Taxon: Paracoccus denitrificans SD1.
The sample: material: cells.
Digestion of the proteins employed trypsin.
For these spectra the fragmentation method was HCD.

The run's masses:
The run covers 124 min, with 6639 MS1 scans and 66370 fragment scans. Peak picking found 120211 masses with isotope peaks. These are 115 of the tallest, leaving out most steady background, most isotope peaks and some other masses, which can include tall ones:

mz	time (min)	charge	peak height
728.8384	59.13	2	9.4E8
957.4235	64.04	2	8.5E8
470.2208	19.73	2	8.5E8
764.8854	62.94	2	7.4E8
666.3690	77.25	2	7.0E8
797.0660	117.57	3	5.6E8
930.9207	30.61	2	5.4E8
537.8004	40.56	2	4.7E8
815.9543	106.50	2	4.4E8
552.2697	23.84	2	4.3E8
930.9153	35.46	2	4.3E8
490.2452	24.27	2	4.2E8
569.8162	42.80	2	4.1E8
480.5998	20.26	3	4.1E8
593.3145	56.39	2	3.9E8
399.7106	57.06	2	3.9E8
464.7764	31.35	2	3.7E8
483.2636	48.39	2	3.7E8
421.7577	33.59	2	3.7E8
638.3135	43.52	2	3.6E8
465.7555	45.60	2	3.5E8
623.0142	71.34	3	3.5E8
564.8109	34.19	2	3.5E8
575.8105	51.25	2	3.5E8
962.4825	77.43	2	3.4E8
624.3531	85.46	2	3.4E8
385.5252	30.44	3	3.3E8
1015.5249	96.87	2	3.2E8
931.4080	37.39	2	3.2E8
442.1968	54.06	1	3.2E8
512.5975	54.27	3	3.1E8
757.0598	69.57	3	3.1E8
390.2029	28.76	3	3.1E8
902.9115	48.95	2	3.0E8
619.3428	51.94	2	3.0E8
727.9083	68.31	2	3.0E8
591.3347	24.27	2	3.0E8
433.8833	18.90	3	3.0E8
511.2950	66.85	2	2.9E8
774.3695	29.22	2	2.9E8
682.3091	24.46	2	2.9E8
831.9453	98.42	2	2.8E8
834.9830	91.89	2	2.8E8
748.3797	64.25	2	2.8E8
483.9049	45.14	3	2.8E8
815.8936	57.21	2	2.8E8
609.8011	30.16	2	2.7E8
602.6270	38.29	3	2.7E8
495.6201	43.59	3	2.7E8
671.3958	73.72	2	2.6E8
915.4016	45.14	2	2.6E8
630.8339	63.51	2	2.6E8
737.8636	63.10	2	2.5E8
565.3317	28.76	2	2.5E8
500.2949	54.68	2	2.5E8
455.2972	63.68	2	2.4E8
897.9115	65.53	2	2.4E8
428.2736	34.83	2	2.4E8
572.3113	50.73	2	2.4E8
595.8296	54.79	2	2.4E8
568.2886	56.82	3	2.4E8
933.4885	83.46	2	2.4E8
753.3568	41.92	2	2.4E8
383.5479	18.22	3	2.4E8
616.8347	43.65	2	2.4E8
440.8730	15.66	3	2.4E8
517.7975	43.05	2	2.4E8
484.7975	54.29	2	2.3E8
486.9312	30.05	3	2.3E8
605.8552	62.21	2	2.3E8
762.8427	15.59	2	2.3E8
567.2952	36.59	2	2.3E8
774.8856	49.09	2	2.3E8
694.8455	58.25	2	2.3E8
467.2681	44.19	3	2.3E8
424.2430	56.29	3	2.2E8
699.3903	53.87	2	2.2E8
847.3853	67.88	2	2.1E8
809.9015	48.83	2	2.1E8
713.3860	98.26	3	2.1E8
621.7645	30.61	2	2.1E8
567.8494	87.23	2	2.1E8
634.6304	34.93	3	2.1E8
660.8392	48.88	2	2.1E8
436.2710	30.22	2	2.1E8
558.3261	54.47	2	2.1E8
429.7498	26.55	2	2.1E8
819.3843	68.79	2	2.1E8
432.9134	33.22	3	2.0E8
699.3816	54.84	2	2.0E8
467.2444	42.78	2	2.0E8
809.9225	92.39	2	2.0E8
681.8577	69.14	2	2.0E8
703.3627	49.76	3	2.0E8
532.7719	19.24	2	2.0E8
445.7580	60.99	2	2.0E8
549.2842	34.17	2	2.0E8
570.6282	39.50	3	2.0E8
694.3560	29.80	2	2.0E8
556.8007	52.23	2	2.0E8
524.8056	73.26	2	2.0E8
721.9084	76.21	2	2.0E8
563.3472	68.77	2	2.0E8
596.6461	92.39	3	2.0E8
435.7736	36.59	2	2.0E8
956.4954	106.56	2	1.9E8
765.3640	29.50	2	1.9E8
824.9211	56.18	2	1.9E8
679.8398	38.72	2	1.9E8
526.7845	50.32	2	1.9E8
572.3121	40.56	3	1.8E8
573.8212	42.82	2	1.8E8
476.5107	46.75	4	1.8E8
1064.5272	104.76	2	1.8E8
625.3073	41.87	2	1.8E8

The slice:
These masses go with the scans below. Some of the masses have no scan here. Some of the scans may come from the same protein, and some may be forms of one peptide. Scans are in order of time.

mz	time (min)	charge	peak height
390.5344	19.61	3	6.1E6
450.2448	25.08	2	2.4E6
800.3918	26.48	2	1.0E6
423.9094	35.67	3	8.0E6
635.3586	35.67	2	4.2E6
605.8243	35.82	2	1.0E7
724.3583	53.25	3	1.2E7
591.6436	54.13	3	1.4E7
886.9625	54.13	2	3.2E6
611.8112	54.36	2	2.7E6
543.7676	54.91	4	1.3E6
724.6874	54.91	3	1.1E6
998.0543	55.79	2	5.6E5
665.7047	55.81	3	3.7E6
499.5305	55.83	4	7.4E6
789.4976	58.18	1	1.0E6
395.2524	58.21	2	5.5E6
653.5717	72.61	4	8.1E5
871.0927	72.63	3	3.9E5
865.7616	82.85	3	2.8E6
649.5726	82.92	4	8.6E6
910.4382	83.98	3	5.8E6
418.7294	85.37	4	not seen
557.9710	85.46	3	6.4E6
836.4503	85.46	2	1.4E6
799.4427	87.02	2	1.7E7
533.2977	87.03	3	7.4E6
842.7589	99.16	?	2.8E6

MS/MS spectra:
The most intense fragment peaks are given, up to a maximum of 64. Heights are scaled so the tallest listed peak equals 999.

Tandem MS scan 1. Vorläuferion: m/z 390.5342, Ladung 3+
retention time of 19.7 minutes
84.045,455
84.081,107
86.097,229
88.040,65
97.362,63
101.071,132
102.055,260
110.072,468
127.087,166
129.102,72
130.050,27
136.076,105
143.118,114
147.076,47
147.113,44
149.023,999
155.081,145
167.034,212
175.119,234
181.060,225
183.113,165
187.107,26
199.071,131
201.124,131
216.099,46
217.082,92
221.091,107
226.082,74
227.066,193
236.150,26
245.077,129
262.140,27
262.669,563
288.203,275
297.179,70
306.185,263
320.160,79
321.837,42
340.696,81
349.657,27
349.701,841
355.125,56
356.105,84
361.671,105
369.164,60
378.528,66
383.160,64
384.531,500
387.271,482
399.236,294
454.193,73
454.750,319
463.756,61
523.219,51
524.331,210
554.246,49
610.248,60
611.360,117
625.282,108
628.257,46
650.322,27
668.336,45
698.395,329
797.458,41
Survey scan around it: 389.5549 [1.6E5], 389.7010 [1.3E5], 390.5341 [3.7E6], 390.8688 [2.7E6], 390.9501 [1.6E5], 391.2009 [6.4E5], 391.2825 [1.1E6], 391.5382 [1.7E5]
Matches:
* QDEVSSHVLR | 99%
Protein: 3,4-dihydroxy-2-butanone 4-phosphate synthase (ribB, A1B2B1)
Ion assignments:
  349.701 y6^2+
  262.669 y4^2+
  384.531 precursor-18^3+
  387.271 y3
  110.072 imm H
  84.045 imm E-18
  698.395 y6
  454.750 y8-18^2+
  399.236 y7^2+
  288.203 y2
  306.185 y5^2+
  102.055 imm E
  175.119 y1
  86.097 imm L/I
  524.331 y4
  227.066 b2-17
  101.071 a1
  245.077 internal-DE
  611.360 y5
  217.082 internal-DE-28
  356.105 b3-17
  340.696 y6-18^2+
  226.082 b2-18
  454.193 b4-18
  297.179 y5-18^2+
  88.040 imm D
  383.160 b7-18^2+
  463.756 y8^2+
  355.125 b3-18
  216.099 a2
  628.257 b6-18
  797.458 y7
  187.107 internal-VS

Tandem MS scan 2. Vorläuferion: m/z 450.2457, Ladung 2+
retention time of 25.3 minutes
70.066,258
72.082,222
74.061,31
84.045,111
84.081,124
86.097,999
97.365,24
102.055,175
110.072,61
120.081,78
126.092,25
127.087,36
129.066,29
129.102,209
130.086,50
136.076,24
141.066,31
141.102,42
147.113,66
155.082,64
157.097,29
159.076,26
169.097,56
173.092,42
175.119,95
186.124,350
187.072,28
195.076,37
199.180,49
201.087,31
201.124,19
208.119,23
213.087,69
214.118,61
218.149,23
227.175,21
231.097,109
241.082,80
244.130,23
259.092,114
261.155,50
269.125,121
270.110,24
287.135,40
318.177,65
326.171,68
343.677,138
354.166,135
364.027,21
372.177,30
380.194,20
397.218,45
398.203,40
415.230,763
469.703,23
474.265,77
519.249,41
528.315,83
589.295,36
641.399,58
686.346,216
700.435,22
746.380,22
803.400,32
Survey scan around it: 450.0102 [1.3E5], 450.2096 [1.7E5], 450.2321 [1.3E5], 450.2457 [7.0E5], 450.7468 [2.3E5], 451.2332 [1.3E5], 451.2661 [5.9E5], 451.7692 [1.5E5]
Matches:
* EELLPGNK | 99%
Protein: N-acetylneuraminate synthase (Pden_3556, A1B7Y2)
Ion assignments:
  86.097 imm L/I
  415.230 y4
  70.066 imm P
  129.102 y1-18
  102.055 a1
  354.166 b3-18
  84.081 imm K-17
  269.125 internal-PGN
  259.092 b2
  84.045 imm E-18
  231.097 a2
  528.315 y5
  241.082 b2-18
  147.113 y1
  318.177 y3
  155.082 internal-PG
  641.399 y6
  130.086 y1-17
  261.155 y2
  199.180 internal-LL-28
  397.218 y4-18
  398.203 y4-17
  127.087 internal-PG-28
  372.177 b3
  208.119 y4^2+
  244.130 y2-17
  227.175 internal-LL

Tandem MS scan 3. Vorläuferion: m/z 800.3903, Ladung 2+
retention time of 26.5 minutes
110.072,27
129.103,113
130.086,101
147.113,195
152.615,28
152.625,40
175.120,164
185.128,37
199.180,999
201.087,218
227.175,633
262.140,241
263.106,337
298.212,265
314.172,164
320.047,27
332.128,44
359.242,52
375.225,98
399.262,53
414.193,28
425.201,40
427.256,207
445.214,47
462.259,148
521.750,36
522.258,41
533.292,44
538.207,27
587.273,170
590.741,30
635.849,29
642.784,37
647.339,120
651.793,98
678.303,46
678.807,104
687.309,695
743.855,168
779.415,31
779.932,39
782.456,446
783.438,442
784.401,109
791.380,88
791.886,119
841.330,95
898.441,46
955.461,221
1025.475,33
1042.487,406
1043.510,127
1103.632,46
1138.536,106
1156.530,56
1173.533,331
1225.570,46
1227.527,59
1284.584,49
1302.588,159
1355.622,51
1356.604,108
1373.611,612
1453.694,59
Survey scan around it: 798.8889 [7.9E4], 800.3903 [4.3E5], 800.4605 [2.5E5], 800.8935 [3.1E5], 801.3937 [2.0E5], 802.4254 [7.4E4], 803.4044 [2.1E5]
Matches:
* IIAEMSGNHNASLDK | 99%
Protein: N-acetylneuraminate synthase (Pden_3556, A1B7Y2)
Ion assignments:
  199.180 a2
  687.309 y13^2+
  227.175 b2
  1373.611 y13
  1042.487 y10
  1173.533 y11
  298.212 b3
  262.140 y2
  955.461 y9
  201.087 internal-AE
  427.256 b4
  147.113 y1
  587.273 y11^2+
  743.855 y14^2+
  314.172 internal-IAE
  1302.588 y12
  462.259 y4
  647.339 y6
  791.886 precursor-17^2+
  129.103 y1-18
  784.401 y7
  1356.604 y13-17
  1138.536 b11
  678.807 y13-17^2+
  130.086 y1-17
  375.225 y3
  651.793 y12^2+
  791.380 precursor-18^2+
  1453.694 b14
  399.262 a4
  1355.622 y13-18
  1284.584 y12-18
  445.214 internal-IAEM
  898.441 y8
  678.303 y13-18^2+
  1225.570 b12
  533.292 y5
  332.128 internal-AEM
  185.128 internal-IA
  642.784 y12-18^2+
  521.750 y10^2+
  1025.475 y10-17
  110.072 imm H

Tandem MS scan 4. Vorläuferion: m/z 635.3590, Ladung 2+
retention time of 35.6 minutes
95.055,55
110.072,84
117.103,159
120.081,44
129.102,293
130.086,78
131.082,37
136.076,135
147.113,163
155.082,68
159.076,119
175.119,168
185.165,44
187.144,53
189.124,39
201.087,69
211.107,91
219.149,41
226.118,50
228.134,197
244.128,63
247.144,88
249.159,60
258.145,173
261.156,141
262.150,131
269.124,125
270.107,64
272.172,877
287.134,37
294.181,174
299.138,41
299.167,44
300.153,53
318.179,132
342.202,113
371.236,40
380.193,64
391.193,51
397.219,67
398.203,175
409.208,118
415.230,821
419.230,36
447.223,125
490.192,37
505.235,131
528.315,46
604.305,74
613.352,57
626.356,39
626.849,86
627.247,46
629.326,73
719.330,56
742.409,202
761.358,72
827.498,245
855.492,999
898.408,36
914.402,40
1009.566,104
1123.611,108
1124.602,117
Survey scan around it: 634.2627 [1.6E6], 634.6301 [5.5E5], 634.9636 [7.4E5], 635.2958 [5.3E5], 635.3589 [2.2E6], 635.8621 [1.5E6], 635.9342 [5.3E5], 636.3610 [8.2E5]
Compared with scan 2, this peptide measures about 370.23 Da heavier. Shared peaks include scan 2's y1, y2, y3, y4 and y5. Moved by the same mass: that scan's b2 to 629.326 (b5 here), b3 to 742.409 (b6 here).
Matches:
* TLREELLPGNK | 99%
Protein: N-acetylneuraminate synthase (Pden_3556, A1B7Y2)
Ion assignments:
  855.492 b7
  415.230 y4
  129.102 y1-18
  827.498 a7
  742.409 b6
  398.203 y4-17
  147.113 y1
  261.156 y2
  318.179 y3
  269.124 internal-PGN
  1123.611 b10
  1009.566 b9
  626.849 precursor-17^2+
  130.086 y1-17
  629.326 b5
  397.219 y4-18
  244.128 y2-17
  187.144 a2
  528.315 y5
  371.236 b3
  626.356 precursor-18^2+

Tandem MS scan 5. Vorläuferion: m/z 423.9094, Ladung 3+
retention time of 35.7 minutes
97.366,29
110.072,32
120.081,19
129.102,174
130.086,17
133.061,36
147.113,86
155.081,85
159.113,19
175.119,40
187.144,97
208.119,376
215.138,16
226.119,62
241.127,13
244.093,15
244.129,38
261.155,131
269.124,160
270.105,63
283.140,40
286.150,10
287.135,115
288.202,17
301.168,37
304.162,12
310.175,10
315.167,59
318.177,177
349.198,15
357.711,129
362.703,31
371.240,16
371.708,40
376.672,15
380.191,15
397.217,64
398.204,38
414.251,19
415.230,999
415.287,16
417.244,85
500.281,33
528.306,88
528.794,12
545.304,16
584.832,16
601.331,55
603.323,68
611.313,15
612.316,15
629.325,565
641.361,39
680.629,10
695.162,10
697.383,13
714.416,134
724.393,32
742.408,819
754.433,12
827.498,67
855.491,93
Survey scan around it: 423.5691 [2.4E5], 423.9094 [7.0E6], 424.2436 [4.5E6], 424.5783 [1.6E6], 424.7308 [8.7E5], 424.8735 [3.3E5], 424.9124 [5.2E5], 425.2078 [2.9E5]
The same neutral mass as scan 4, in a different charge state and at about the same time. Shared peaks include scan 4's b3, b5, b6, b7, y1, y2, y3 and y4.
Matches:
* TLREELLPGNK | 99%
Protein: N-acetylneuraminate synthase (Pden_3556, A1B7Y2)
Ion assignments:
  415.230 y4
  742.408 b6
  629.325 b5
  208.119 y4^2+
  318.177 y3
  129.102 y1-18
  269.124 internal-PGN
  714.416 a6
  261.155 y2
  187.144 a2
  855.491 b7
  147.113 y1
  155.081 internal-PG
  827.498 a7
  397.217 y4-18
  315.167 b5^2+
  601.331 a5
  371.708 b6^2+
  398.204 y4-17
  244.129 y2-17
  500.281 b4
  724.393 b6-18
  362.703 b6-18^2+
  130.086 y1-17
  584.832 y10^2+
  371.240 b3
  215.138 b2
  611.313 b5-18
  286.150 internal-RE

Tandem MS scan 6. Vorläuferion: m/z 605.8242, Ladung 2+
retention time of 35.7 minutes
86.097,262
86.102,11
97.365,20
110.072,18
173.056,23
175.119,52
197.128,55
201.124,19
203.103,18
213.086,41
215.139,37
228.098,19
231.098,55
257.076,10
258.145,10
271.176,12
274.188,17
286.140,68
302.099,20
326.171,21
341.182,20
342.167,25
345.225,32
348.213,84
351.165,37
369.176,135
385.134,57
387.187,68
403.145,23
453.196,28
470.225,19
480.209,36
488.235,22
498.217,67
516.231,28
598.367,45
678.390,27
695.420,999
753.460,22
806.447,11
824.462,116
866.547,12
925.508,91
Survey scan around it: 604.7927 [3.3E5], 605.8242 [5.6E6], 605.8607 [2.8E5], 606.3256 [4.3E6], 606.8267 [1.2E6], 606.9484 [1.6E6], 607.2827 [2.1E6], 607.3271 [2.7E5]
Matches:
* GDLTEPGPVAVR | 99%
Protein: 3,4-dihydroxy-2-butanone 4-phosphate synthase (ribB, A1B2B1)
Ion assignments:
  695.420 y7
  86.097 imm L/I
  369.176 b4-18
  824.462 y8
  925.508 y9
  348.213 y7^2+
  387.187 b4
  286.140 b3
  498.217 b5-18
  231.098 internal-TE
  197.128 internal-PV
  175.119 y1
  598.367 y6
  213.086 internal-TE-18
  215.139 internal-LT
  345.225 y3
  516.231 b5
  678.390 y7-17
  173.056 b2
  488.235 a5
  203.103 internal-TE-28
  274.188 y2
  806.447 y8-18
  258.145 a3

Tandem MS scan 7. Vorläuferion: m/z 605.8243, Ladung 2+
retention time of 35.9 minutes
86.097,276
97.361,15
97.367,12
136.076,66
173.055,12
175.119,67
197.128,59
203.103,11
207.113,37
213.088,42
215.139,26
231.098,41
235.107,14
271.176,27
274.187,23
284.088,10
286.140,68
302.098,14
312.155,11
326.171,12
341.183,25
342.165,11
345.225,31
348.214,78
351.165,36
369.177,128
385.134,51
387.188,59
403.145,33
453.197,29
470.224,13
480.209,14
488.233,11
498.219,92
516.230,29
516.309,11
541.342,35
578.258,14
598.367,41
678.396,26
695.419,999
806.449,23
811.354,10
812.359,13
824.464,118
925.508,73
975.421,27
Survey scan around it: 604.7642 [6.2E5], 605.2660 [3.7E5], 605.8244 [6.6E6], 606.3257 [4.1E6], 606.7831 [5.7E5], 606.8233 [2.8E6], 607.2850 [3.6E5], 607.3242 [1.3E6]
Same precursor as scan 6 and at about the same time. The peaks in common include scan 6's y1, y2, y3, y6, y7, y7^2+, y8 and y9.
Matches:
* GDLTEPGPVAVR | 99%
Protein: 3,4-dihydroxy-2-butanone 4-phosphate synthase (ribB, A1B2B1)
Ion assignments:
  695.419 y7
  86.097 imm L/I
  369.177 b4-18
  824.464 y8
  498.219 b5-18
  348.214 y7^2+
  925.508 y9
  286.140 b3
  175.119 y1
  387.188 b4
  197.128 internal-PV
  213.088 internal-TE-18
  598.367 y6
  231.098 internal-TE
  541.342 y5
  345.225 y3
  516.230 b5
  215.139 internal-LT
  678.396 y7-17
  806.449 y8-18
  274.187 y2
  173.055 b2
  203.103 internal-TE-28
  488.233 a5

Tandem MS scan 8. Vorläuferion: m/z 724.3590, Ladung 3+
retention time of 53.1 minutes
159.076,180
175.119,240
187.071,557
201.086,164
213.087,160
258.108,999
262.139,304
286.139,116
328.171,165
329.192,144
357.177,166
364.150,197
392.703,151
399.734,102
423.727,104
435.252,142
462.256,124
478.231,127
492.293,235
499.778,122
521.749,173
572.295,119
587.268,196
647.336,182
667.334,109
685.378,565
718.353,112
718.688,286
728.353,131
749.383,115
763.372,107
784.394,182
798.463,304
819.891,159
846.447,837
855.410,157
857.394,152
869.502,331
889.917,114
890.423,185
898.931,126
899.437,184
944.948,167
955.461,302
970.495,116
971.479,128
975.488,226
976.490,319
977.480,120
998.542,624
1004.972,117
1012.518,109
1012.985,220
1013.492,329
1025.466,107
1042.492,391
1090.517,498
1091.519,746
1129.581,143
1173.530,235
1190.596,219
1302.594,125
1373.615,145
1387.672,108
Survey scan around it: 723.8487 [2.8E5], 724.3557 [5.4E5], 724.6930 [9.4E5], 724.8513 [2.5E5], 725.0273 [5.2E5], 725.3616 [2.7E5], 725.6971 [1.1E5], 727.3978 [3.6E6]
Compared with scan 3, this peptide measures about 571.29 Da heavier. Shared peaks include scan 3's y7, y9, y10, y10^2+, y11, y11^2+, y12 and y13. Shifted by that mass: that scan's b2 to 798.463 (b7 here), b3 to 869.502 (b8 here), b4 to 998.542 (b9 here).
Matches:
* GNRPFIIAEMSGNHNASLDK | 99%
Protein: N-acetylneuraminate synthase (Pden_3556, A1B7Y2)
Ion assignments:
  998.542 b9
  685.378 b6
  1042.492 y10
  869.502 b8
  1013.492 b19^2+ M+1
  798.463 b7
  262.139 y2
  955.461 y9
  718.688 precursor-17^3+
  1173.530 y11
  1012.985 b19^2+
  587.268 y11^2+
  890.423 b17-17^2+
  899.437 b17^2+ M+1
  647.336 y6
  784.394 y7
  159.076 internal-AS
  521.749 y10^2+
  328.171 b3
  201.086 internal-AE
  819.891 b15^2+
  855.410 b16^2+
  392.703 y7^2+
  1373.615 y13
  1129.581 b10
  435.252 b8^2+
  478.231 y9^2+
  898.931 b17^2+
  1302.594 y12
  462.256 y4
  499.778 b9^2+
  572.295 b5
  889.917 b17-18^2+
  718.353 precursor-18^3+
  667.334 y18^3+
  1387.672 b13
  1025.466 y10-17
  399.734 b7^2+

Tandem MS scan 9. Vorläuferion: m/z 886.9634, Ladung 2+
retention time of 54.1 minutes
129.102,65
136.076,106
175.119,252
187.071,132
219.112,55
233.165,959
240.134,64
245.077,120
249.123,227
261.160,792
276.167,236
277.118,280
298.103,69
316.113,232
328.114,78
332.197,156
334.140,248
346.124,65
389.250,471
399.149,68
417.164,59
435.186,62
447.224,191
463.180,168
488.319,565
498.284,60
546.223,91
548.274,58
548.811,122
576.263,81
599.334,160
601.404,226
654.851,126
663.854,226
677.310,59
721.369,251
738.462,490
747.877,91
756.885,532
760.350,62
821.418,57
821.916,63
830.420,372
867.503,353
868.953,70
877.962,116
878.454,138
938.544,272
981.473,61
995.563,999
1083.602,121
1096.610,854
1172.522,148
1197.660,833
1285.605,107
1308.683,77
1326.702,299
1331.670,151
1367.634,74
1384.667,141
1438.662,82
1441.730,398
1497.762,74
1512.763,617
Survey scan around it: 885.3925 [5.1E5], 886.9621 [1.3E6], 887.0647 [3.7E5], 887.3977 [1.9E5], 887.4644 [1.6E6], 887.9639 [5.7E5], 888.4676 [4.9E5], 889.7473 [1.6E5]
Matches:
* IFADETTGAEHIVLTR | 99%
Protein: 3,4-dihydroxy-2-butanone 4-phosphate synthase (ribB, A1B2B1)
Ion assignments:
  995.563 y9
  233.165 a2
  1096.610 y10
  1197.660 y11
  261.160 b2
  1512.763 y14
  488.319 y4
  756.885 y14^2+
  738.462 y6
  389.250 y3
  1441.730 y13
  830.420 y15^2+
  867.503 y7
  1326.702 y12
  938.544 y8
  175.119 y1
  721.369 y13^2+
  334.140 internal-FAD
  276.167 y2
  316.113 internal-ADE
  663.854 y12^2+
  601.404 y5
  447.224 b4
  463.180 internal-FADE
  599.334 y11^2+
  332.197 b3
  1172.522 b11
  1384.667 b13
  878.454 precursor-17^2+
  187.071 internal-AD
  654.851 y12-18^2+
  548.811 y10^2+
  245.077 internal-DE
  877.962 precursor-18^2+
  1285.605 b12
  747.877 y14-18^2+
  576.263 b5
  328.114 internal-DET-18
  1308.683 y12-18
  1497.762 b14
  298.103 internal-ADE-18
  346.124 internal-DET
  821.916 y15-18^2+ M+1
  760.350 b7-18
  498.284 y9^2+
  417.164 internal-ADET
  677.310 b6
  548.274 a5
  821.418 y15-18^2+
  219.112 internal-FA

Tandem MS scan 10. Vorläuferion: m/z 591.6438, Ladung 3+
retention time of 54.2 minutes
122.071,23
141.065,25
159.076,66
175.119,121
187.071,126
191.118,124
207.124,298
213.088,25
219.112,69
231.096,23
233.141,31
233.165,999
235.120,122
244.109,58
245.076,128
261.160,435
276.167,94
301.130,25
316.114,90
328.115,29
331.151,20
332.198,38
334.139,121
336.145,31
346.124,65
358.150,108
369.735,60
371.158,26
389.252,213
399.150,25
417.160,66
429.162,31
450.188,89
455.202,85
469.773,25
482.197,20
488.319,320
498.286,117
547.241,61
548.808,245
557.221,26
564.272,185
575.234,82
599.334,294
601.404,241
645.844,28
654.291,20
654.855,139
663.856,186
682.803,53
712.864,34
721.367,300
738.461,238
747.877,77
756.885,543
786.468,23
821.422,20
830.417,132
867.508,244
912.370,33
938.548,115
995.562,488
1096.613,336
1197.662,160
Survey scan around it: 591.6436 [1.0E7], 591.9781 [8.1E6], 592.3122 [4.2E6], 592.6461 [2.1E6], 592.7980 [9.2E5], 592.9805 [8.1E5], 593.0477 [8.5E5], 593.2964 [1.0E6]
Same neutral mass as scan 9, at another charge and at about the same time. Recurring here: that scan's y10, y10^2+, y11, y11^2+, y12^2+, y13^2+, y14^2+ and y15^2+.
Matches:
* IFADETTGAEHIVLTR | 99%
Protein: 3,4-dihydroxy-2-butanone 4-phosphate synthase (ribB, A1B2B1)
Ion assignments:
  233.165 a2
  756.885 y14^2+
  995.562 y9
  261.160 b2
  1096.613 y10
  488.319 y4
  721.367 y13^2+
  599.334 y11^2+
  548.808 y10^2+
  867.508 y7
  601.404 y5
  738.461 y6
  389.252 y3
  663.856 y12^2+
  1197.662 y11
  654.855 y12-18^2+
  830.417 y15^2+
  245.076 internal-DE
  187.071 internal-AD
  191.118 internal-FA-28
  334.139 internal-FAD
  175.119 y1
  498.286 y9^2+
  938.548 y8
  276.167 y2
  316.114 internal-ADE
  747.877 y14-18^2+
  219.112 internal-FA
  159.076 internal-TG
  417.160 internal-ADET
  346.124 internal-DET
  369.735 y6^2+
  332.198 b3
  328.115 internal-DET-18
  213.088 internal-ET-18
  141.065 internal-TG-18
  469.773 y8^2+
  231.096 internal-ET
  821.422 y15-18^2+

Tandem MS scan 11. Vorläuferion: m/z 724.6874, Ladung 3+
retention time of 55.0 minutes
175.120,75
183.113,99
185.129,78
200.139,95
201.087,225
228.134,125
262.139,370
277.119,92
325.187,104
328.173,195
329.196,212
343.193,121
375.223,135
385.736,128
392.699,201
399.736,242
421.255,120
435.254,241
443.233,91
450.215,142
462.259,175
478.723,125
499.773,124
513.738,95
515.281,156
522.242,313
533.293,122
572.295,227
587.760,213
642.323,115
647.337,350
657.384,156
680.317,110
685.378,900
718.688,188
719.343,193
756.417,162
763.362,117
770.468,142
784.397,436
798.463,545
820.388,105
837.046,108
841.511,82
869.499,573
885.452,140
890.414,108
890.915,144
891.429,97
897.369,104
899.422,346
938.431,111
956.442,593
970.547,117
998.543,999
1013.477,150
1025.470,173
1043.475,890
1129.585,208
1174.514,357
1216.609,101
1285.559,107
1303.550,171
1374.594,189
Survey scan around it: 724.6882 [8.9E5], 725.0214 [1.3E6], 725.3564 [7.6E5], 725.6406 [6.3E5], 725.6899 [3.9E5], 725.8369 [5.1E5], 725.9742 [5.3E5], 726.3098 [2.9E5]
Against scan 8, the neutral mass is about 0.99 Da heavier. Shared peaks include that scan's b9, b9^2+, b10, y2, y4, y6, y7 and y7^2+. Shifted by that mass, divided by the ion's charge: scan 8's b15^2+ to 820.388, b19^2+ to 1013.477, y9 to 956.442, y9^2+ to 478.723, y10 to 1043.475.
Matches:
* GNRPFIIAEMSGN(deam)HNASLDK | 99%
Protein: N-acetylneuraminate synthase (Pden_3556, A1B7Y2)
Ion assignments:
  998.543 b9
  685.378 b6
  1043.475 y10
  956.442 y9
  869.499 b8
  798.463 b7
  784.397 y7
  262.139 y2
  1174.514 y11
  647.337 y6
  899.422 y8
  522.242 y10^2+
  399.736 b7^2+
  435.254 b8^2+
  572.295 b5
  201.087 internal-AE
  587.760 y11^2+
  1129.585 b10
  392.699 y7^2+
  328.173 b3
  1374.594 y13
  718.688 precursor-18^3+
  462.259 y4
  1025.470 y10-18
  1303.550 y12
  515.281 y5-18
  657.384 a6
  1013.477 b19^2+
  890.915 b17-17^2+
  450.215 y8^2+
  770.468 a7
  375.223 y3
  478.723 y9^2+
  499.773 b9^2+
  533.293 y5
  343.193 b6^2+
  763.362 b14^2+
  970.547 a9
  938.431 y9-18
  890.414 b17-18^2+
  1285.559 y12-18
  820.388 b15^2+
  1216.609 b11
  185.129 internal-IA

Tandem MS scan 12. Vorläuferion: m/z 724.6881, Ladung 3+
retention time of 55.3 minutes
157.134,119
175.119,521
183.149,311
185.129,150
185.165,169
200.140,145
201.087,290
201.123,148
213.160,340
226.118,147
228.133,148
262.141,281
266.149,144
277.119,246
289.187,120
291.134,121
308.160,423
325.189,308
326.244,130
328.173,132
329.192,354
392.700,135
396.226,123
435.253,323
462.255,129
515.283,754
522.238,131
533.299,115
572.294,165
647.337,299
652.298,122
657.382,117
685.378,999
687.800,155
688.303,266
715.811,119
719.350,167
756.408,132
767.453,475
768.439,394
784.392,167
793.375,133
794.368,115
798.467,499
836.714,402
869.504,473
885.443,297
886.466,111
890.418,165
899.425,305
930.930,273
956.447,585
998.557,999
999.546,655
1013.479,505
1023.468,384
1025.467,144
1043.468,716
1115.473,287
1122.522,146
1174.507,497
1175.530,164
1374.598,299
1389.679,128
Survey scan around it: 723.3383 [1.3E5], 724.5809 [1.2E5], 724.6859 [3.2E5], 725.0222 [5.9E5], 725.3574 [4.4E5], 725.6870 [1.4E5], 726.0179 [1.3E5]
Same precursor as scan 11 and at about the same time. Recurring here: scan 11's y7, y7^2+, y8, y9, y10, y10^2+, y11 and y13.
Matches:
* GNRPFIIAEMSGN(deam)HNASLDK | 98%
Protein: N-acetylneuraminate synthase (Pden_3556, A1B7Y2)
Ion assignments:
  685.378 b6
  998.557 b9
  515.283 y5-18
  1043.468 y10
  956.447 y9
  1013.479 b19^2+
  798.467 b7
  1174.507 y11
  869.504 b8
  435.253 b8^2+
  899.425 y8
  1374.598 y13
  647.337 y6
  201.087 internal-AE
  262.141 y2
  784.392 y7
  572.294 b5
  890.418 b17-18^2+
  687.800 y13^2+
  185.129 internal-IA
  201.123 internal-SL
  1025.467 y10-18
  392.700 y7^2+
  328.173 b3
  522.238 y10^2+
  462.255 y4
  157.134 internal-IA-28
  657.382 a6
  533.299 y5

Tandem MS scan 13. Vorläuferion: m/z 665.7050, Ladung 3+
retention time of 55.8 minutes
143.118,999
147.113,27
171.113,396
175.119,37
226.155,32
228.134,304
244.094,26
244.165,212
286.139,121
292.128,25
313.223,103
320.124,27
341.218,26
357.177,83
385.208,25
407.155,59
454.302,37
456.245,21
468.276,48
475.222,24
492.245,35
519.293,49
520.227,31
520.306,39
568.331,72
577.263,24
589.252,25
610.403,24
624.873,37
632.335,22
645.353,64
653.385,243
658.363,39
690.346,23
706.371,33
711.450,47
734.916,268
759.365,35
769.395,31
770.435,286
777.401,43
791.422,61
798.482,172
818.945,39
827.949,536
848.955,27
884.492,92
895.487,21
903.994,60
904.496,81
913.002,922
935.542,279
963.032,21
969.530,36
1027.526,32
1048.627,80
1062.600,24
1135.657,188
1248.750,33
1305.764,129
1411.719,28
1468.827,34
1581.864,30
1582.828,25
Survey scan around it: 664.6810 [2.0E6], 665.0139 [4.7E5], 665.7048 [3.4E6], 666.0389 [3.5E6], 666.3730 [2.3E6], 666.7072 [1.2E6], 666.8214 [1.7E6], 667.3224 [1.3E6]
Matches:
* AVGLDAYGLSIHSTRPIPK | 99%
Protein: 3,4-dihydroxy-2-butanone 4-phosphate synthase (ribB, A1B2B1)
Ion assignments:
  143.118 a2
  913.002 y17^2+
  827.949 y15^2+
  171.113 b2
  228.134 b3
  770.435 y14^2+
  935.542 y8
  734.916 y13^2+
  653.385 y12^2+
  244.165 y2
  1135.657 y10
  798.482 y7
  1305.764 y12
  286.139 internal-GLD
  313.223 a4
  884.492 y16^2+
  357.177 internal-GLDA
  904.496 y17-17^2+
  1048.627 y9
  568.331 y10^2+
  903.994 y17-18^2+
  407.155 internal-DAYG
  468.276 y8^2+
  711.450 y6
  818.945 y15-18^2+
  624.873 y11^2+
  454.302 y4
  1468.827 y13
  1248.750 y11
  226.155 y2-18
  147.113 y1
  341.218 b4
  292.128 internal-AYG
  385.208 internal-VGLD
  610.403 y5
  690.346 b7
  456.245 b5

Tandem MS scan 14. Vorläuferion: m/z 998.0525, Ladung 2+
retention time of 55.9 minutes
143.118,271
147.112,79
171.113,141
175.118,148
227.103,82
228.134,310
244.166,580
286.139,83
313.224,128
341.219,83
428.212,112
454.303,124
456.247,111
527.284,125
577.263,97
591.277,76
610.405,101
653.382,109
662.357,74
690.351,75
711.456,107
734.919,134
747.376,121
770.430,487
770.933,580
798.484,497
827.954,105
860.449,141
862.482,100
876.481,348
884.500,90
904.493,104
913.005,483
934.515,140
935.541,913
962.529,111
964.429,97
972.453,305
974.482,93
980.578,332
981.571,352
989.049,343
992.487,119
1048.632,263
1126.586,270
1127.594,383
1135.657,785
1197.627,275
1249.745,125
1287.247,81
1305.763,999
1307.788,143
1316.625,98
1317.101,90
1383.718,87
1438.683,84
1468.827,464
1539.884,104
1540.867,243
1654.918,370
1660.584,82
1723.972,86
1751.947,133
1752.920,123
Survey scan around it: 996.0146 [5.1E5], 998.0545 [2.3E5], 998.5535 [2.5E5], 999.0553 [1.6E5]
Same neutral mass as scan 13, at another charge and at about the same time. Shared peaks include scan 13's y12, y12^2+, y13, y13^2+, y14^2+, y15^2+, y16^2+ and y17^2+.
Matches:
* AVGLDAYGLSIHSTRPIPK | 99%
Protein: 3,4-dihydroxy-2-butanone 4-phosphate synthase (ribB, A1B2B1)
Ion assignments:
  1305.763 y12
  935.541 y8
  1135.657 y10
  244.166 y2
  770.933 y14^2+ M+1
  798.484 y7
  770.430 y14^2+
  913.005 y17^2+
  1468.827 y13
  1654.918 y15
  876.481 b17^2+
  989.049 precursor-18^2+
  228.134 b3
  1197.627 b12
  143.118 a2
  1048.632 y9
  171.113 b2
  860.449 b9
  734.919 y13^2+
  1751.947 b17
  313.224 a4
  527.284 b6
  454.303 y4
  747.376 b8
  456.247 b5
  962.529 y18^2+
  653.382 y12^2+
  711.456 y6
  827.954 y15^2+
  904.493 y17-17^2+
  1539.884 y14
  610.405 y5
  884.500 y16^2+
  286.139 internal-GLD
  341.219 b4
  147.112 y1
  690.351 b7

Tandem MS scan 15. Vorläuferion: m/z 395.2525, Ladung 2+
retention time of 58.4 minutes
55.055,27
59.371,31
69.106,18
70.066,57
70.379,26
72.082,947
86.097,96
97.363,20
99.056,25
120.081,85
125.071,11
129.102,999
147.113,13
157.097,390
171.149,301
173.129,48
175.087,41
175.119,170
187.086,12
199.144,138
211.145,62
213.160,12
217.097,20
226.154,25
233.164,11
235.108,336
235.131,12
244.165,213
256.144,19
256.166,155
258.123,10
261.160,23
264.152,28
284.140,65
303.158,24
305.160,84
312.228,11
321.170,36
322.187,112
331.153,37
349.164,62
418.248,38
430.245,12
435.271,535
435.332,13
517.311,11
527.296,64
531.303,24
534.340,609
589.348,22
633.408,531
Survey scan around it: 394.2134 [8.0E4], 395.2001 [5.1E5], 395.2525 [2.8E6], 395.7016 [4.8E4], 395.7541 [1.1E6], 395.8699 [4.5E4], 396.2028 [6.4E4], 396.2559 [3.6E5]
Matches:
* GVVVLFR | 99%
Protein: 3,4-dihydroxy-2-butanone 4-phosphate synthase (ribB, A1B2B1)
Ion assignments:
  129.102 a2
  72.082 imm V
  534.340 y4
  435.271 y3
  633.408 y5
  157.097 b2
  171.149 internal-VV-28
  175.119 y1
  256.166 b3
  199.144 internal-VV
  322.187 y2
  86.097 imm L/I
  120.081 imm F
  305.160 y2-17
  418.248 y3-17
  261.160 internal-LF
  213.160 internal-VL
  233.164 internal-LF-28
  517.311 y4-17
  312.228 internal-VVL

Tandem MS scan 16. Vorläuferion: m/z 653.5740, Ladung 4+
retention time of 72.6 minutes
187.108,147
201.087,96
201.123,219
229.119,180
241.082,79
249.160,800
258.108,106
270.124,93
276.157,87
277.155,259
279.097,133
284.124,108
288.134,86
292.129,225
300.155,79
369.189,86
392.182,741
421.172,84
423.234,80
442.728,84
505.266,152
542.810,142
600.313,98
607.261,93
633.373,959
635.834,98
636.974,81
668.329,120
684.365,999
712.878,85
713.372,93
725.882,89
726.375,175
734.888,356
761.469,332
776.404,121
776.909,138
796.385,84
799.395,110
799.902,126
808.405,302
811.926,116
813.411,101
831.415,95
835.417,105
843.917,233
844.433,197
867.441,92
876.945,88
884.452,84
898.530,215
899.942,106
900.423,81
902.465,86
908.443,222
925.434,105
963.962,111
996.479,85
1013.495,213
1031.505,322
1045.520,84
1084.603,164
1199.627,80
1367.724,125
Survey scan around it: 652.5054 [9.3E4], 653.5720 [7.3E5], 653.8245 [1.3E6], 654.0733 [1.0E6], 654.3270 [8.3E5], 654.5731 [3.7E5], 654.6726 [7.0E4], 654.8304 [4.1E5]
Matches:
* LYDLYQEAM(ox)TPADWHKPIFTR | 99%
Protein: N-acetylneuraminate synthase (Pden_3556, A1B7Y2)
Ion assignments:
  684.365 y11^2+
  633.373 y5
  249.160 a2
  392.182 b3
  734.888 y12^2+
  761.469 y6
  808.405 y13^2+
  277.155 b2
  843.917 y14^2+
  292.129 internal-YQ
  908.443 y15^2+
  201.123 internal-DL-28
  898.530 y7
  229.119 internal-DL
  726.375 y12-17^2+
  1084.603 y8
  505.266 b4
  542.810 y8^2+
  776.909 y13-64^2+ M+1
  279.097 internal-YD
  799.902 y13-17^2+
  1367.724 y11
  776.404 y13-64^2+
  668.329 b5
  811.926 y14-64^2+
  963.962 y16-17^2+
  799.395 y13-18^2+
  284.124 internal-PAD
  258.108 internal-QE
  899.942 y15-17^2+
  835.417 y14-17^2+
  925.434 b7
  600.313 y9^2+
  635.834 y10^2+
  201.087 internal-EA
  607.261 internal-PADWH
  725.882 y12-18^2+
  996.479 b8
  421.172 internal-YQE
  796.385 b6
  423.234 y3
  1199.627 y9

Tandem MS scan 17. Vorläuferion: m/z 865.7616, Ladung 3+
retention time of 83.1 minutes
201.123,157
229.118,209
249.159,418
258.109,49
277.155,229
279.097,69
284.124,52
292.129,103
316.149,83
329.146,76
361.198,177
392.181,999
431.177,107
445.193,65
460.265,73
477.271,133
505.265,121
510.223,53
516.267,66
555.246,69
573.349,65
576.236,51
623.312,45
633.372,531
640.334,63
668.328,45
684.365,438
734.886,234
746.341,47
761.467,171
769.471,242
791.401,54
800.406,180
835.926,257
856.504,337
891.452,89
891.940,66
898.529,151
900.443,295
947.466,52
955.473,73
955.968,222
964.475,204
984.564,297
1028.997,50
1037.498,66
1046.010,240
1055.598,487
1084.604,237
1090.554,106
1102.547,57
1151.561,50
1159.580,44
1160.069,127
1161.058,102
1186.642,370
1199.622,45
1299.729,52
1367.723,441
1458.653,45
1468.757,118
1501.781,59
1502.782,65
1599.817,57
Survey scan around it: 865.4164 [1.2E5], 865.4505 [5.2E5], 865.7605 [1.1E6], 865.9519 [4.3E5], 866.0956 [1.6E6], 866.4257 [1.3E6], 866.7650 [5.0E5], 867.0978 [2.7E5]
Compared with scan 16, the neutral mass is about 16.00 Da lighter. Shared peaks include that scan's y5, y6, y7, y8, y9, y11, y11^2+ and y12^2+. Moved by the same mass, divided by the ion's charge: scan 16's y13^2+ to 800.406, y14^2+ to 835.926, y15^2+ to 900.443.
Matches:
* LYDLYQEAMTPADWHKPIFTR | 99%
Protein: N-acetylneuraminate synthase (Pden_3556, A1B7Y2)
Ion assignments:
  392.181 b3
  633.372 y5
  1367.723 y11
  684.365 y11^2+
  249.159 a2
  900.443 y15^2+
  835.926 y14^2+
  1046.010 y17^2+
  1084.604 y8
  734.886 y12^2+
  277.155 b2
  955.968 y16-17^2+
  229.118 internal-DL
  964.475 y16^2+
  800.406 y13^2+
  761.467 y6
  201.123 internal-DL-28
  898.529 y7
  477.271 a4
  1160.069 y19^2+
  505.265 b4
  1468.757 y12
  292.129 internal-YQ
  891.452 y15-18^2+
  329.146 internal-QEA
  955.473 y16-18^2+
  555.246 internal-YDLY
  279.097 internal-YD
  891.940 y15-17^2+
  1037.498 y17-17^2+
  640.334 a5
  1599.817 y13
  1102.547 y18^2+
  791.401 y13-18^2+
  284.124 internal-PAD
  1151.561 b19-18^2+
  258.109 internal-QE
  1199.622 y9
  668.328 b5

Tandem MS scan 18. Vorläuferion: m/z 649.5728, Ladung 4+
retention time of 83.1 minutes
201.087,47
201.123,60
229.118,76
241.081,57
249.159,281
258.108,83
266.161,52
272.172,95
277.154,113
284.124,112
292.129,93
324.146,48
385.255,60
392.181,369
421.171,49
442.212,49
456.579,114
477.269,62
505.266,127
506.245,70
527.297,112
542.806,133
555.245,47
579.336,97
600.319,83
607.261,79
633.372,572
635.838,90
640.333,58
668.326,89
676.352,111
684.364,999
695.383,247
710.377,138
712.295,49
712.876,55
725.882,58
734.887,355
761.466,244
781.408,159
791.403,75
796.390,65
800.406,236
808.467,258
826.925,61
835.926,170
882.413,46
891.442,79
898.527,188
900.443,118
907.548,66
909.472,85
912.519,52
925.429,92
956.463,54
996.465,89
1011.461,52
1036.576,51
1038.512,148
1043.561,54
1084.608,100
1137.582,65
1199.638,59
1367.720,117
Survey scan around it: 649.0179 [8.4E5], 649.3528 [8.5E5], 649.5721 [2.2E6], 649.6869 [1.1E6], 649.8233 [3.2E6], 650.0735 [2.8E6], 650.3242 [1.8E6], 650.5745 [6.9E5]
Same neutral mass as scan 17, in a different charge state and at about the same time. Recurring here: that scan's y8, y9, y11, y11^2+, y12^2+, y13^2+, y14^2+ and y15^2+.
Matches:
* LYDLYQEAMTPADWHKPIFTR | 99%
Protein: N-acetylneuraminate synthase (Pden_3556, A1B7Y2)
Ion assignments:
  684.364 y11^2+
  633.372 y5
  392.181 b3
  734.887 y12^2+
  249.159 a2
  761.466 y6
  800.406 y13^2+
  898.527 y7
  835.926 y14^2+
  542.806 y8^2+
  505.266 b4
  900.443 y15^2+
  1367.720 y11
  456.579 y11^3+
  277.154 b2
  284.124 internal-PAD
  1084.608 y8
  292.129 internal-YQ
  925.429 b7
  635.838 y10^2+
  996.465 b8
  668.326 b5
  600.319 y9^2+
  258.108 internal-QE
  891.442 y15-18^2+
  607.261 internal-PADWH
  229.118 internal-DL
  791.403 y13-18^2+
  796.390 b6
  477.269 a4
  826.925 y14-18^2+
  201.123 internal-DL-28
  1199.638 y9
  640.333 a5
  725.882 y12-18^2+
  266.161 internal-HK
  421.171 internal-YQE
  324.146 internal-WH
  201.087 internal-EA
  555.245 internal-YDLY
Looks chimeric with: RAEAVPAIVEQAMGHLPR (3+), giving y2 272.172, y3 385.255, b5 527.297, y5 579.336, b7 695.383, y6 710.377, y7 781.408, b8 808.467, y8 909.472, b10 1036.576, y9 1038.512, y10 1137.582

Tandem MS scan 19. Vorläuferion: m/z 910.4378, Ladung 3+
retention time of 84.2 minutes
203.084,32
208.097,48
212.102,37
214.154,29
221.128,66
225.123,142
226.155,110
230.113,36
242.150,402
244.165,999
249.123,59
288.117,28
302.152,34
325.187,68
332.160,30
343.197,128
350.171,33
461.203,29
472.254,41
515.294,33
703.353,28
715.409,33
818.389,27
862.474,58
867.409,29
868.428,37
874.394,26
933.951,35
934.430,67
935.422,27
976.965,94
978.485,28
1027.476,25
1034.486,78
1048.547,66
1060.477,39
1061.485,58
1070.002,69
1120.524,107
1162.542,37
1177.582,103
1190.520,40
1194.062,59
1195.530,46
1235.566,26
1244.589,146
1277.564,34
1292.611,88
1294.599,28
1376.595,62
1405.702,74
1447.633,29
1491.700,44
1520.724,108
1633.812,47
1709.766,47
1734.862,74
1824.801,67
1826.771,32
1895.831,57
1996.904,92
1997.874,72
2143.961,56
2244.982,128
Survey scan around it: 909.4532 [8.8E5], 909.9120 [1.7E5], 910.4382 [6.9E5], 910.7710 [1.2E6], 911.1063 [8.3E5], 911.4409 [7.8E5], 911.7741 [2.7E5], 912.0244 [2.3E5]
Matches:
* IQTFTADSMTLDLDEGEFSIRDPK | 99%
Protein: N-acetylneuraminate synthase (Pden_3556, A1B7Y2)
Ion assignments:
  244.165 y2
  242.150 b2
  1244.589 y22^2+
  225.123 b2-17
  343.197 b3
  226.155 y2-18
  1520.724 y13
  1120.524 y20^2+
  1177.582 y10
  976.965 y17^2+
  1996.904 b18-18
  1292.611 y11
  1034.486 y18^2+
  1734.862 y15
  1405.702 y12
  1997.874 b18-17
  1070.002 y19^2+
  325.187 b3-18
  221.128 internal-TF-28
  1048.547 y9
  1194.062 y21^2+
  249.123 internal-TF
  1061.485 y19-17^2+
  862.474 y7
  1633.812 y14
  472.254 b4-18
  212.102 internal-QT-18
  230.113 internal-QT
  715.409 y6
  515.294 y4
  350.171 internal-TFT
  332.160 internal-TFT-18
  461.203 internal-MTLD
  214.154 a2
  703.353 y12^2+
  288.117 internal-TAD
  1235.566 y22-18^2+

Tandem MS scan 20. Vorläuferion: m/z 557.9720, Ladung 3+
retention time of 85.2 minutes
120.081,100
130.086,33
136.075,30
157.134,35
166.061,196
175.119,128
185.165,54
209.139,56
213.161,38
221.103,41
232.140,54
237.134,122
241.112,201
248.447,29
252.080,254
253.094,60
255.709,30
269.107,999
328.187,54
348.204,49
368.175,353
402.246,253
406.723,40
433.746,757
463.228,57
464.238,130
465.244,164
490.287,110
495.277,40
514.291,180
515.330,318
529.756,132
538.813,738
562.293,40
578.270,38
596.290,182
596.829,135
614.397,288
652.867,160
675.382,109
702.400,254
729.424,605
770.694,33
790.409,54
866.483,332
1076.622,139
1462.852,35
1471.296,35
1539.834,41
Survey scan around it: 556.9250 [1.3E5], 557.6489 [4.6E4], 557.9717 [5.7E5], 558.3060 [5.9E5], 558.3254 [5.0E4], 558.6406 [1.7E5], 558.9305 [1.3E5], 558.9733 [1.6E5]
Matches:
* MHVLDPLHDVLGIGR | 99%
Protein: 3,4-dihydroxy-2-butanone 4-phosphate synthase (ribB, A1B2B1)
Ion assignments:
  269.107 b2
  433.746 y8^2+
  538.813 y10^2+
  729.424 y7
  368.175 b3
  866.483 y8
  515.330 y5
  614.397 y6
  702.400 y13^2+
  402.246 y4
  241.112 a2
  596.290 b5
  514.291 y14^3+
  465.244 internal-HVLD
  652.867 y12^2+
  1076.622 y10
  529.756 b9^2+
  175.119 y1
  237.134 internal-HV
  490.287 y9^2+
  675.382 internal-PLHDVL
  253.094 internal-HD
  463.228 internal-DPLH
  209.139 internal-HV-28
  328.187 internal-VLD
  185.165 internal-VL-28
  232.140 y2
  348.204 internal-PLH
  562.293 internal-PLHDV
  578.270 b5-18
  213.161 internal-VL

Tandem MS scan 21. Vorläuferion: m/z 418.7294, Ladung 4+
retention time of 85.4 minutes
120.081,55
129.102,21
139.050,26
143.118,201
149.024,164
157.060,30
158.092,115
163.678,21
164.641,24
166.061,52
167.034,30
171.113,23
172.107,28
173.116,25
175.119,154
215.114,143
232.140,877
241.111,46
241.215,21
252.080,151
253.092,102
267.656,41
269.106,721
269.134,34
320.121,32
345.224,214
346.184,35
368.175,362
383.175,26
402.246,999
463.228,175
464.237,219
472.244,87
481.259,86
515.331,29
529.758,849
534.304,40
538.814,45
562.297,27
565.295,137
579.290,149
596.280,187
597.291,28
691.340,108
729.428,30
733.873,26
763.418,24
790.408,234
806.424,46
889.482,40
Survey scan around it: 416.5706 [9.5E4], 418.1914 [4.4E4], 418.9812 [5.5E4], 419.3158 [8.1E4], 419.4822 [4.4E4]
The same neutral mass as scan 20, in a different charge state and at about the same time. Shared peaks include scan 20's b5, b9^2+, y1, y2, y4, y5, y7 and y10^2+.
Matches:
* MHVLDPLHDVLGIGR | 99%
Protein: 3,4-dihydroxy-2-butanone 4-phosphate synthase (ribB, A1B2B1)
Ion assignments:
  402.246 y4
  232.140 y2
  529.758 b9^2+
  269.106 b2
  368.175 b3
  345.224 y3
  143.118 internal-LG-28
  596.280 b5
  463.228 internal-DPLH
  175.119 y1
  579.290 b10^2+
  215.114 y2-17
  158.092 y1-17
  253.092 internal-HD
  472.244 b8^2+
  481.259 b4
  806.424 b7
  241.111 a2
  538.814 y10^2+
  729.428 y7
  515.331 y5
  562.297 internal-PLHDV
  173.116 y3^2+
  171.113 internal-LG

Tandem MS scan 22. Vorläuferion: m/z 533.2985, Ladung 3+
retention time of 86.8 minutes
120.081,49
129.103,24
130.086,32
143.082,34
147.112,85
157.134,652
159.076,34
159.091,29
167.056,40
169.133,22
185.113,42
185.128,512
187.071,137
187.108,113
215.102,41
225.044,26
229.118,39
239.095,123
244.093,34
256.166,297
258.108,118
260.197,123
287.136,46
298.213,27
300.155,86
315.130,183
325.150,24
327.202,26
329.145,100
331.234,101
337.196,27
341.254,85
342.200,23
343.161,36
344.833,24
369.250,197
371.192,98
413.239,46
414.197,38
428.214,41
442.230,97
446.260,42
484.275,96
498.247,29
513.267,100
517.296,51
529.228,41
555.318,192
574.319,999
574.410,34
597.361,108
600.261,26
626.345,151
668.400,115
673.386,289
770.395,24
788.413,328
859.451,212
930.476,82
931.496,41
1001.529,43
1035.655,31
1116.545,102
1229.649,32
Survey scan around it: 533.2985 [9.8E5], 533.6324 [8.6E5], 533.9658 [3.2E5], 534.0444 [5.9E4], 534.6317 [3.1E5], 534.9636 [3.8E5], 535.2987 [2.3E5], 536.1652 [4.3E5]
Matches:
* ALAIIDAAADVGADAIK | 99%
Protein: N-acetylneuraminate synthase (Pden_3556, A1B7Y2)
Ion assignments:
  574.319 y6
  157.134 a2
  185.128 b2
  788.413 y8
  256.166 b3
  673.386 y7
  859.451 y9
  369.250 b4
  315.130 internal-GADA
  187.071 internal-DA
  260.197 y2
  258.108 internal-DAA
  668.400 b7
  187.108 internal-DV-28
  597.361 b6
  1116.545 y12
  331.234 y3
  329.145 internal-DAAA
  371.192 internal-IDAA
  300.155 internal-IDA
  147.112 y1
  341.254 a4
  517.296 y5
  413.239 internal-AIID
  1001.529 y11
  446.260 y4
  215.102 internal-DV
  229.118 internal-ID
  343.161 internal-ADVG
  244.093 internal-GAD
  159.076 internal-DA-28
  143.082 internal-AA
  130.086 y1-17
  1229.649 y13
  298.213 internal-LAI
  337.196 y7^2+
  770.395 y8-18
  129.103 y1-18
  342.200 internal-IID

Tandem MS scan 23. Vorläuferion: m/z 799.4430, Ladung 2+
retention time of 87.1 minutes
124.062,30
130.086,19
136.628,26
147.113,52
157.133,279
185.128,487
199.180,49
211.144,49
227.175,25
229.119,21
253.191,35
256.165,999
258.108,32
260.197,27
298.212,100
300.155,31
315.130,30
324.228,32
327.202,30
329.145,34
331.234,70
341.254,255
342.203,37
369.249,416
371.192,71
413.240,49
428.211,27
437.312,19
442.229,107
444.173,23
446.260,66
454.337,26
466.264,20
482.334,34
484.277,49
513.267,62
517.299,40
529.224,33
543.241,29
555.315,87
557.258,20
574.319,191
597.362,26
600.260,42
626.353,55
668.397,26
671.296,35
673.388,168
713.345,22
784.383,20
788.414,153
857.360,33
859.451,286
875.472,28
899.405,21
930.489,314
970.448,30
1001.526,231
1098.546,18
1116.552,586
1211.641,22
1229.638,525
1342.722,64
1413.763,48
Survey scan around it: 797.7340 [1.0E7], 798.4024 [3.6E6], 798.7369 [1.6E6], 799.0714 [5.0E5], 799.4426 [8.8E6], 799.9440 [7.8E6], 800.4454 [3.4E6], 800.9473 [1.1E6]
Same neutral mass as scan 22, at another charge and at about the same time. Shared peaks include scan 22's y5, y6, y7, y8, y9, y11, y12 and y13.
Matches:
* ALAIIDAAADVGADAIK | 99%
Protein: N-acetylneuraminate synthase (Pden_3556, A1B7Y2)
Ion assignments:
  256.165 b3
  1116.552 y12
  1229.638 y13
  185.128 b2
  369.249 b4
  930.489 y10
  859.451 y9
  157.133 a2
  341.254 a4
  1001.526 y11
  574.319 y6
  673.388 y7
  788.414 y8
  298.212 internal-LAI
  371.192 internal-IDAA
  331.234 y3
  446.260 y4
  1342.722 y14
  147.113 y1
  199.180 internal-II-28
  413.240 internal-AIID
  1413.763 y15
  517.299 y5
  342.203 internal-IID
  482.334 b5
  329.145 internal-DAAA
  258.108 internal-DAA
  300.155 internal-IDA
  315.130 internal-GADA
  260.197 y2
  668.397 b7
  454.337 a5
  597.362 b6
  227.175 internal-II
  229.119 internal-ID
  130.086 y1-17
  1098.546 y12-18

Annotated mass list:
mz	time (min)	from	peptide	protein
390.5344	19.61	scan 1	QDEVSSHVLR	ribB
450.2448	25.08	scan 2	EELLPGNK	N-acetylneuraminate synthase (A1B7Y2)
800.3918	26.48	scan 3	IIAEMSGNHNASLDK	N-acetylneuraminate synthase (A1B7Y2)
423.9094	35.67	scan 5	TLREELLPGNK	N-acetylneuraminate synthase (A1B7Y2)
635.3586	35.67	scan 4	TLREELLPGNK	N-acetylneuraminate synthase (A1B7Y2)
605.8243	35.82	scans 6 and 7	GDLTEPGPVAVR	ribB
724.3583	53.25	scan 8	GNRPFIIAEMSGNHNASLDK	N-acetylneuraminate synthase (A1B7Y2)
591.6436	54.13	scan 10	IFADETTGAEHIVLTR	ribB
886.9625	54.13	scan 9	IFADETTGAEHIVLTR	ribB
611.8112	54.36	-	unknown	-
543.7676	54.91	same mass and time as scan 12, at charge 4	GNRPFIIAEMSGN(deam)HNASLDK	N-acetylneuraminate synthase (A1B7Y2)
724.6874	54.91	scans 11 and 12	GNRPFIIAEMSGN(deam)HNASLDK	N-acetylneuraminate synthase (A1B7Y2)
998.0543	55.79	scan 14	AVGLDAYGLSIHSTRPIPK	ribB
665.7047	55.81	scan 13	AVGLDAYGLSIHSTRPIPK	ribB
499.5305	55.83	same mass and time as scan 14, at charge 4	AVGLDAYGLSIHSTRPIPK	ribB
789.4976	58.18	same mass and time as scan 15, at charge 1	GVVVLFR	ribB
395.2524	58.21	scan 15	GVVVLFR	ribB
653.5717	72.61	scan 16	LYDLYQEAM(ox)TPADWHKPIFTR	N-acetylneuraminate synthase (A1B7Y2)
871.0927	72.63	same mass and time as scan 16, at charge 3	LYDLYQEAM(ox)TPADWHKPIFTR	N-acetylneuraminate synthase (A1B7Y2)
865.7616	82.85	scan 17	LYDLYQEAMTPADWHKPIFTR	N-acetylneuraminate synthase (A1B7Y2)
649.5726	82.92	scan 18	LYDLYQEAMTPADWHKPIFTR	N-acetylneuraminate synthase (A1B7Y2)
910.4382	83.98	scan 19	IQTFTADSMTLDLDEGEFSIRDPK	N-acetylneuraminate synthase (A1B7Y2)
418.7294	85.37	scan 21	MHVLDPLHDVLGIGR	ribB
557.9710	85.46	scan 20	MHVLDPLHDVLGIGR	ribB
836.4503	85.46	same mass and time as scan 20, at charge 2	MHVLDPLHDVLGIGR	ribB
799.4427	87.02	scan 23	ALAIIDAAADVGADAIK	N-acetylneuraminate synthase (A1B7Y2)
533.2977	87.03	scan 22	ALAIIDAAADVGADAIK	N-acetylneuraminate synthase (A1B7Y2)
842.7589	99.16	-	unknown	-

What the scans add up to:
- Scans 1, 6, 7, 9, 10, 13, 14, 15, 20 and 21: 6 peptides of 3,4-dihydroxy-2-butanone 4-phosphate synthase (ribB, A1B2B1). These scans cover residues 240-282, 301-307, 316-325 and 353-371 of its 372 residues.
- Scans 2, 3, 4, 5, 8, 11, 12, 16, 17, 18, 19, 22 and 23: 7 peptides of N-acetylneuraminate synthase (Pden_3556, A1B7Y2). These scans cover residues 3-74 and 82-102 of its 358 residues.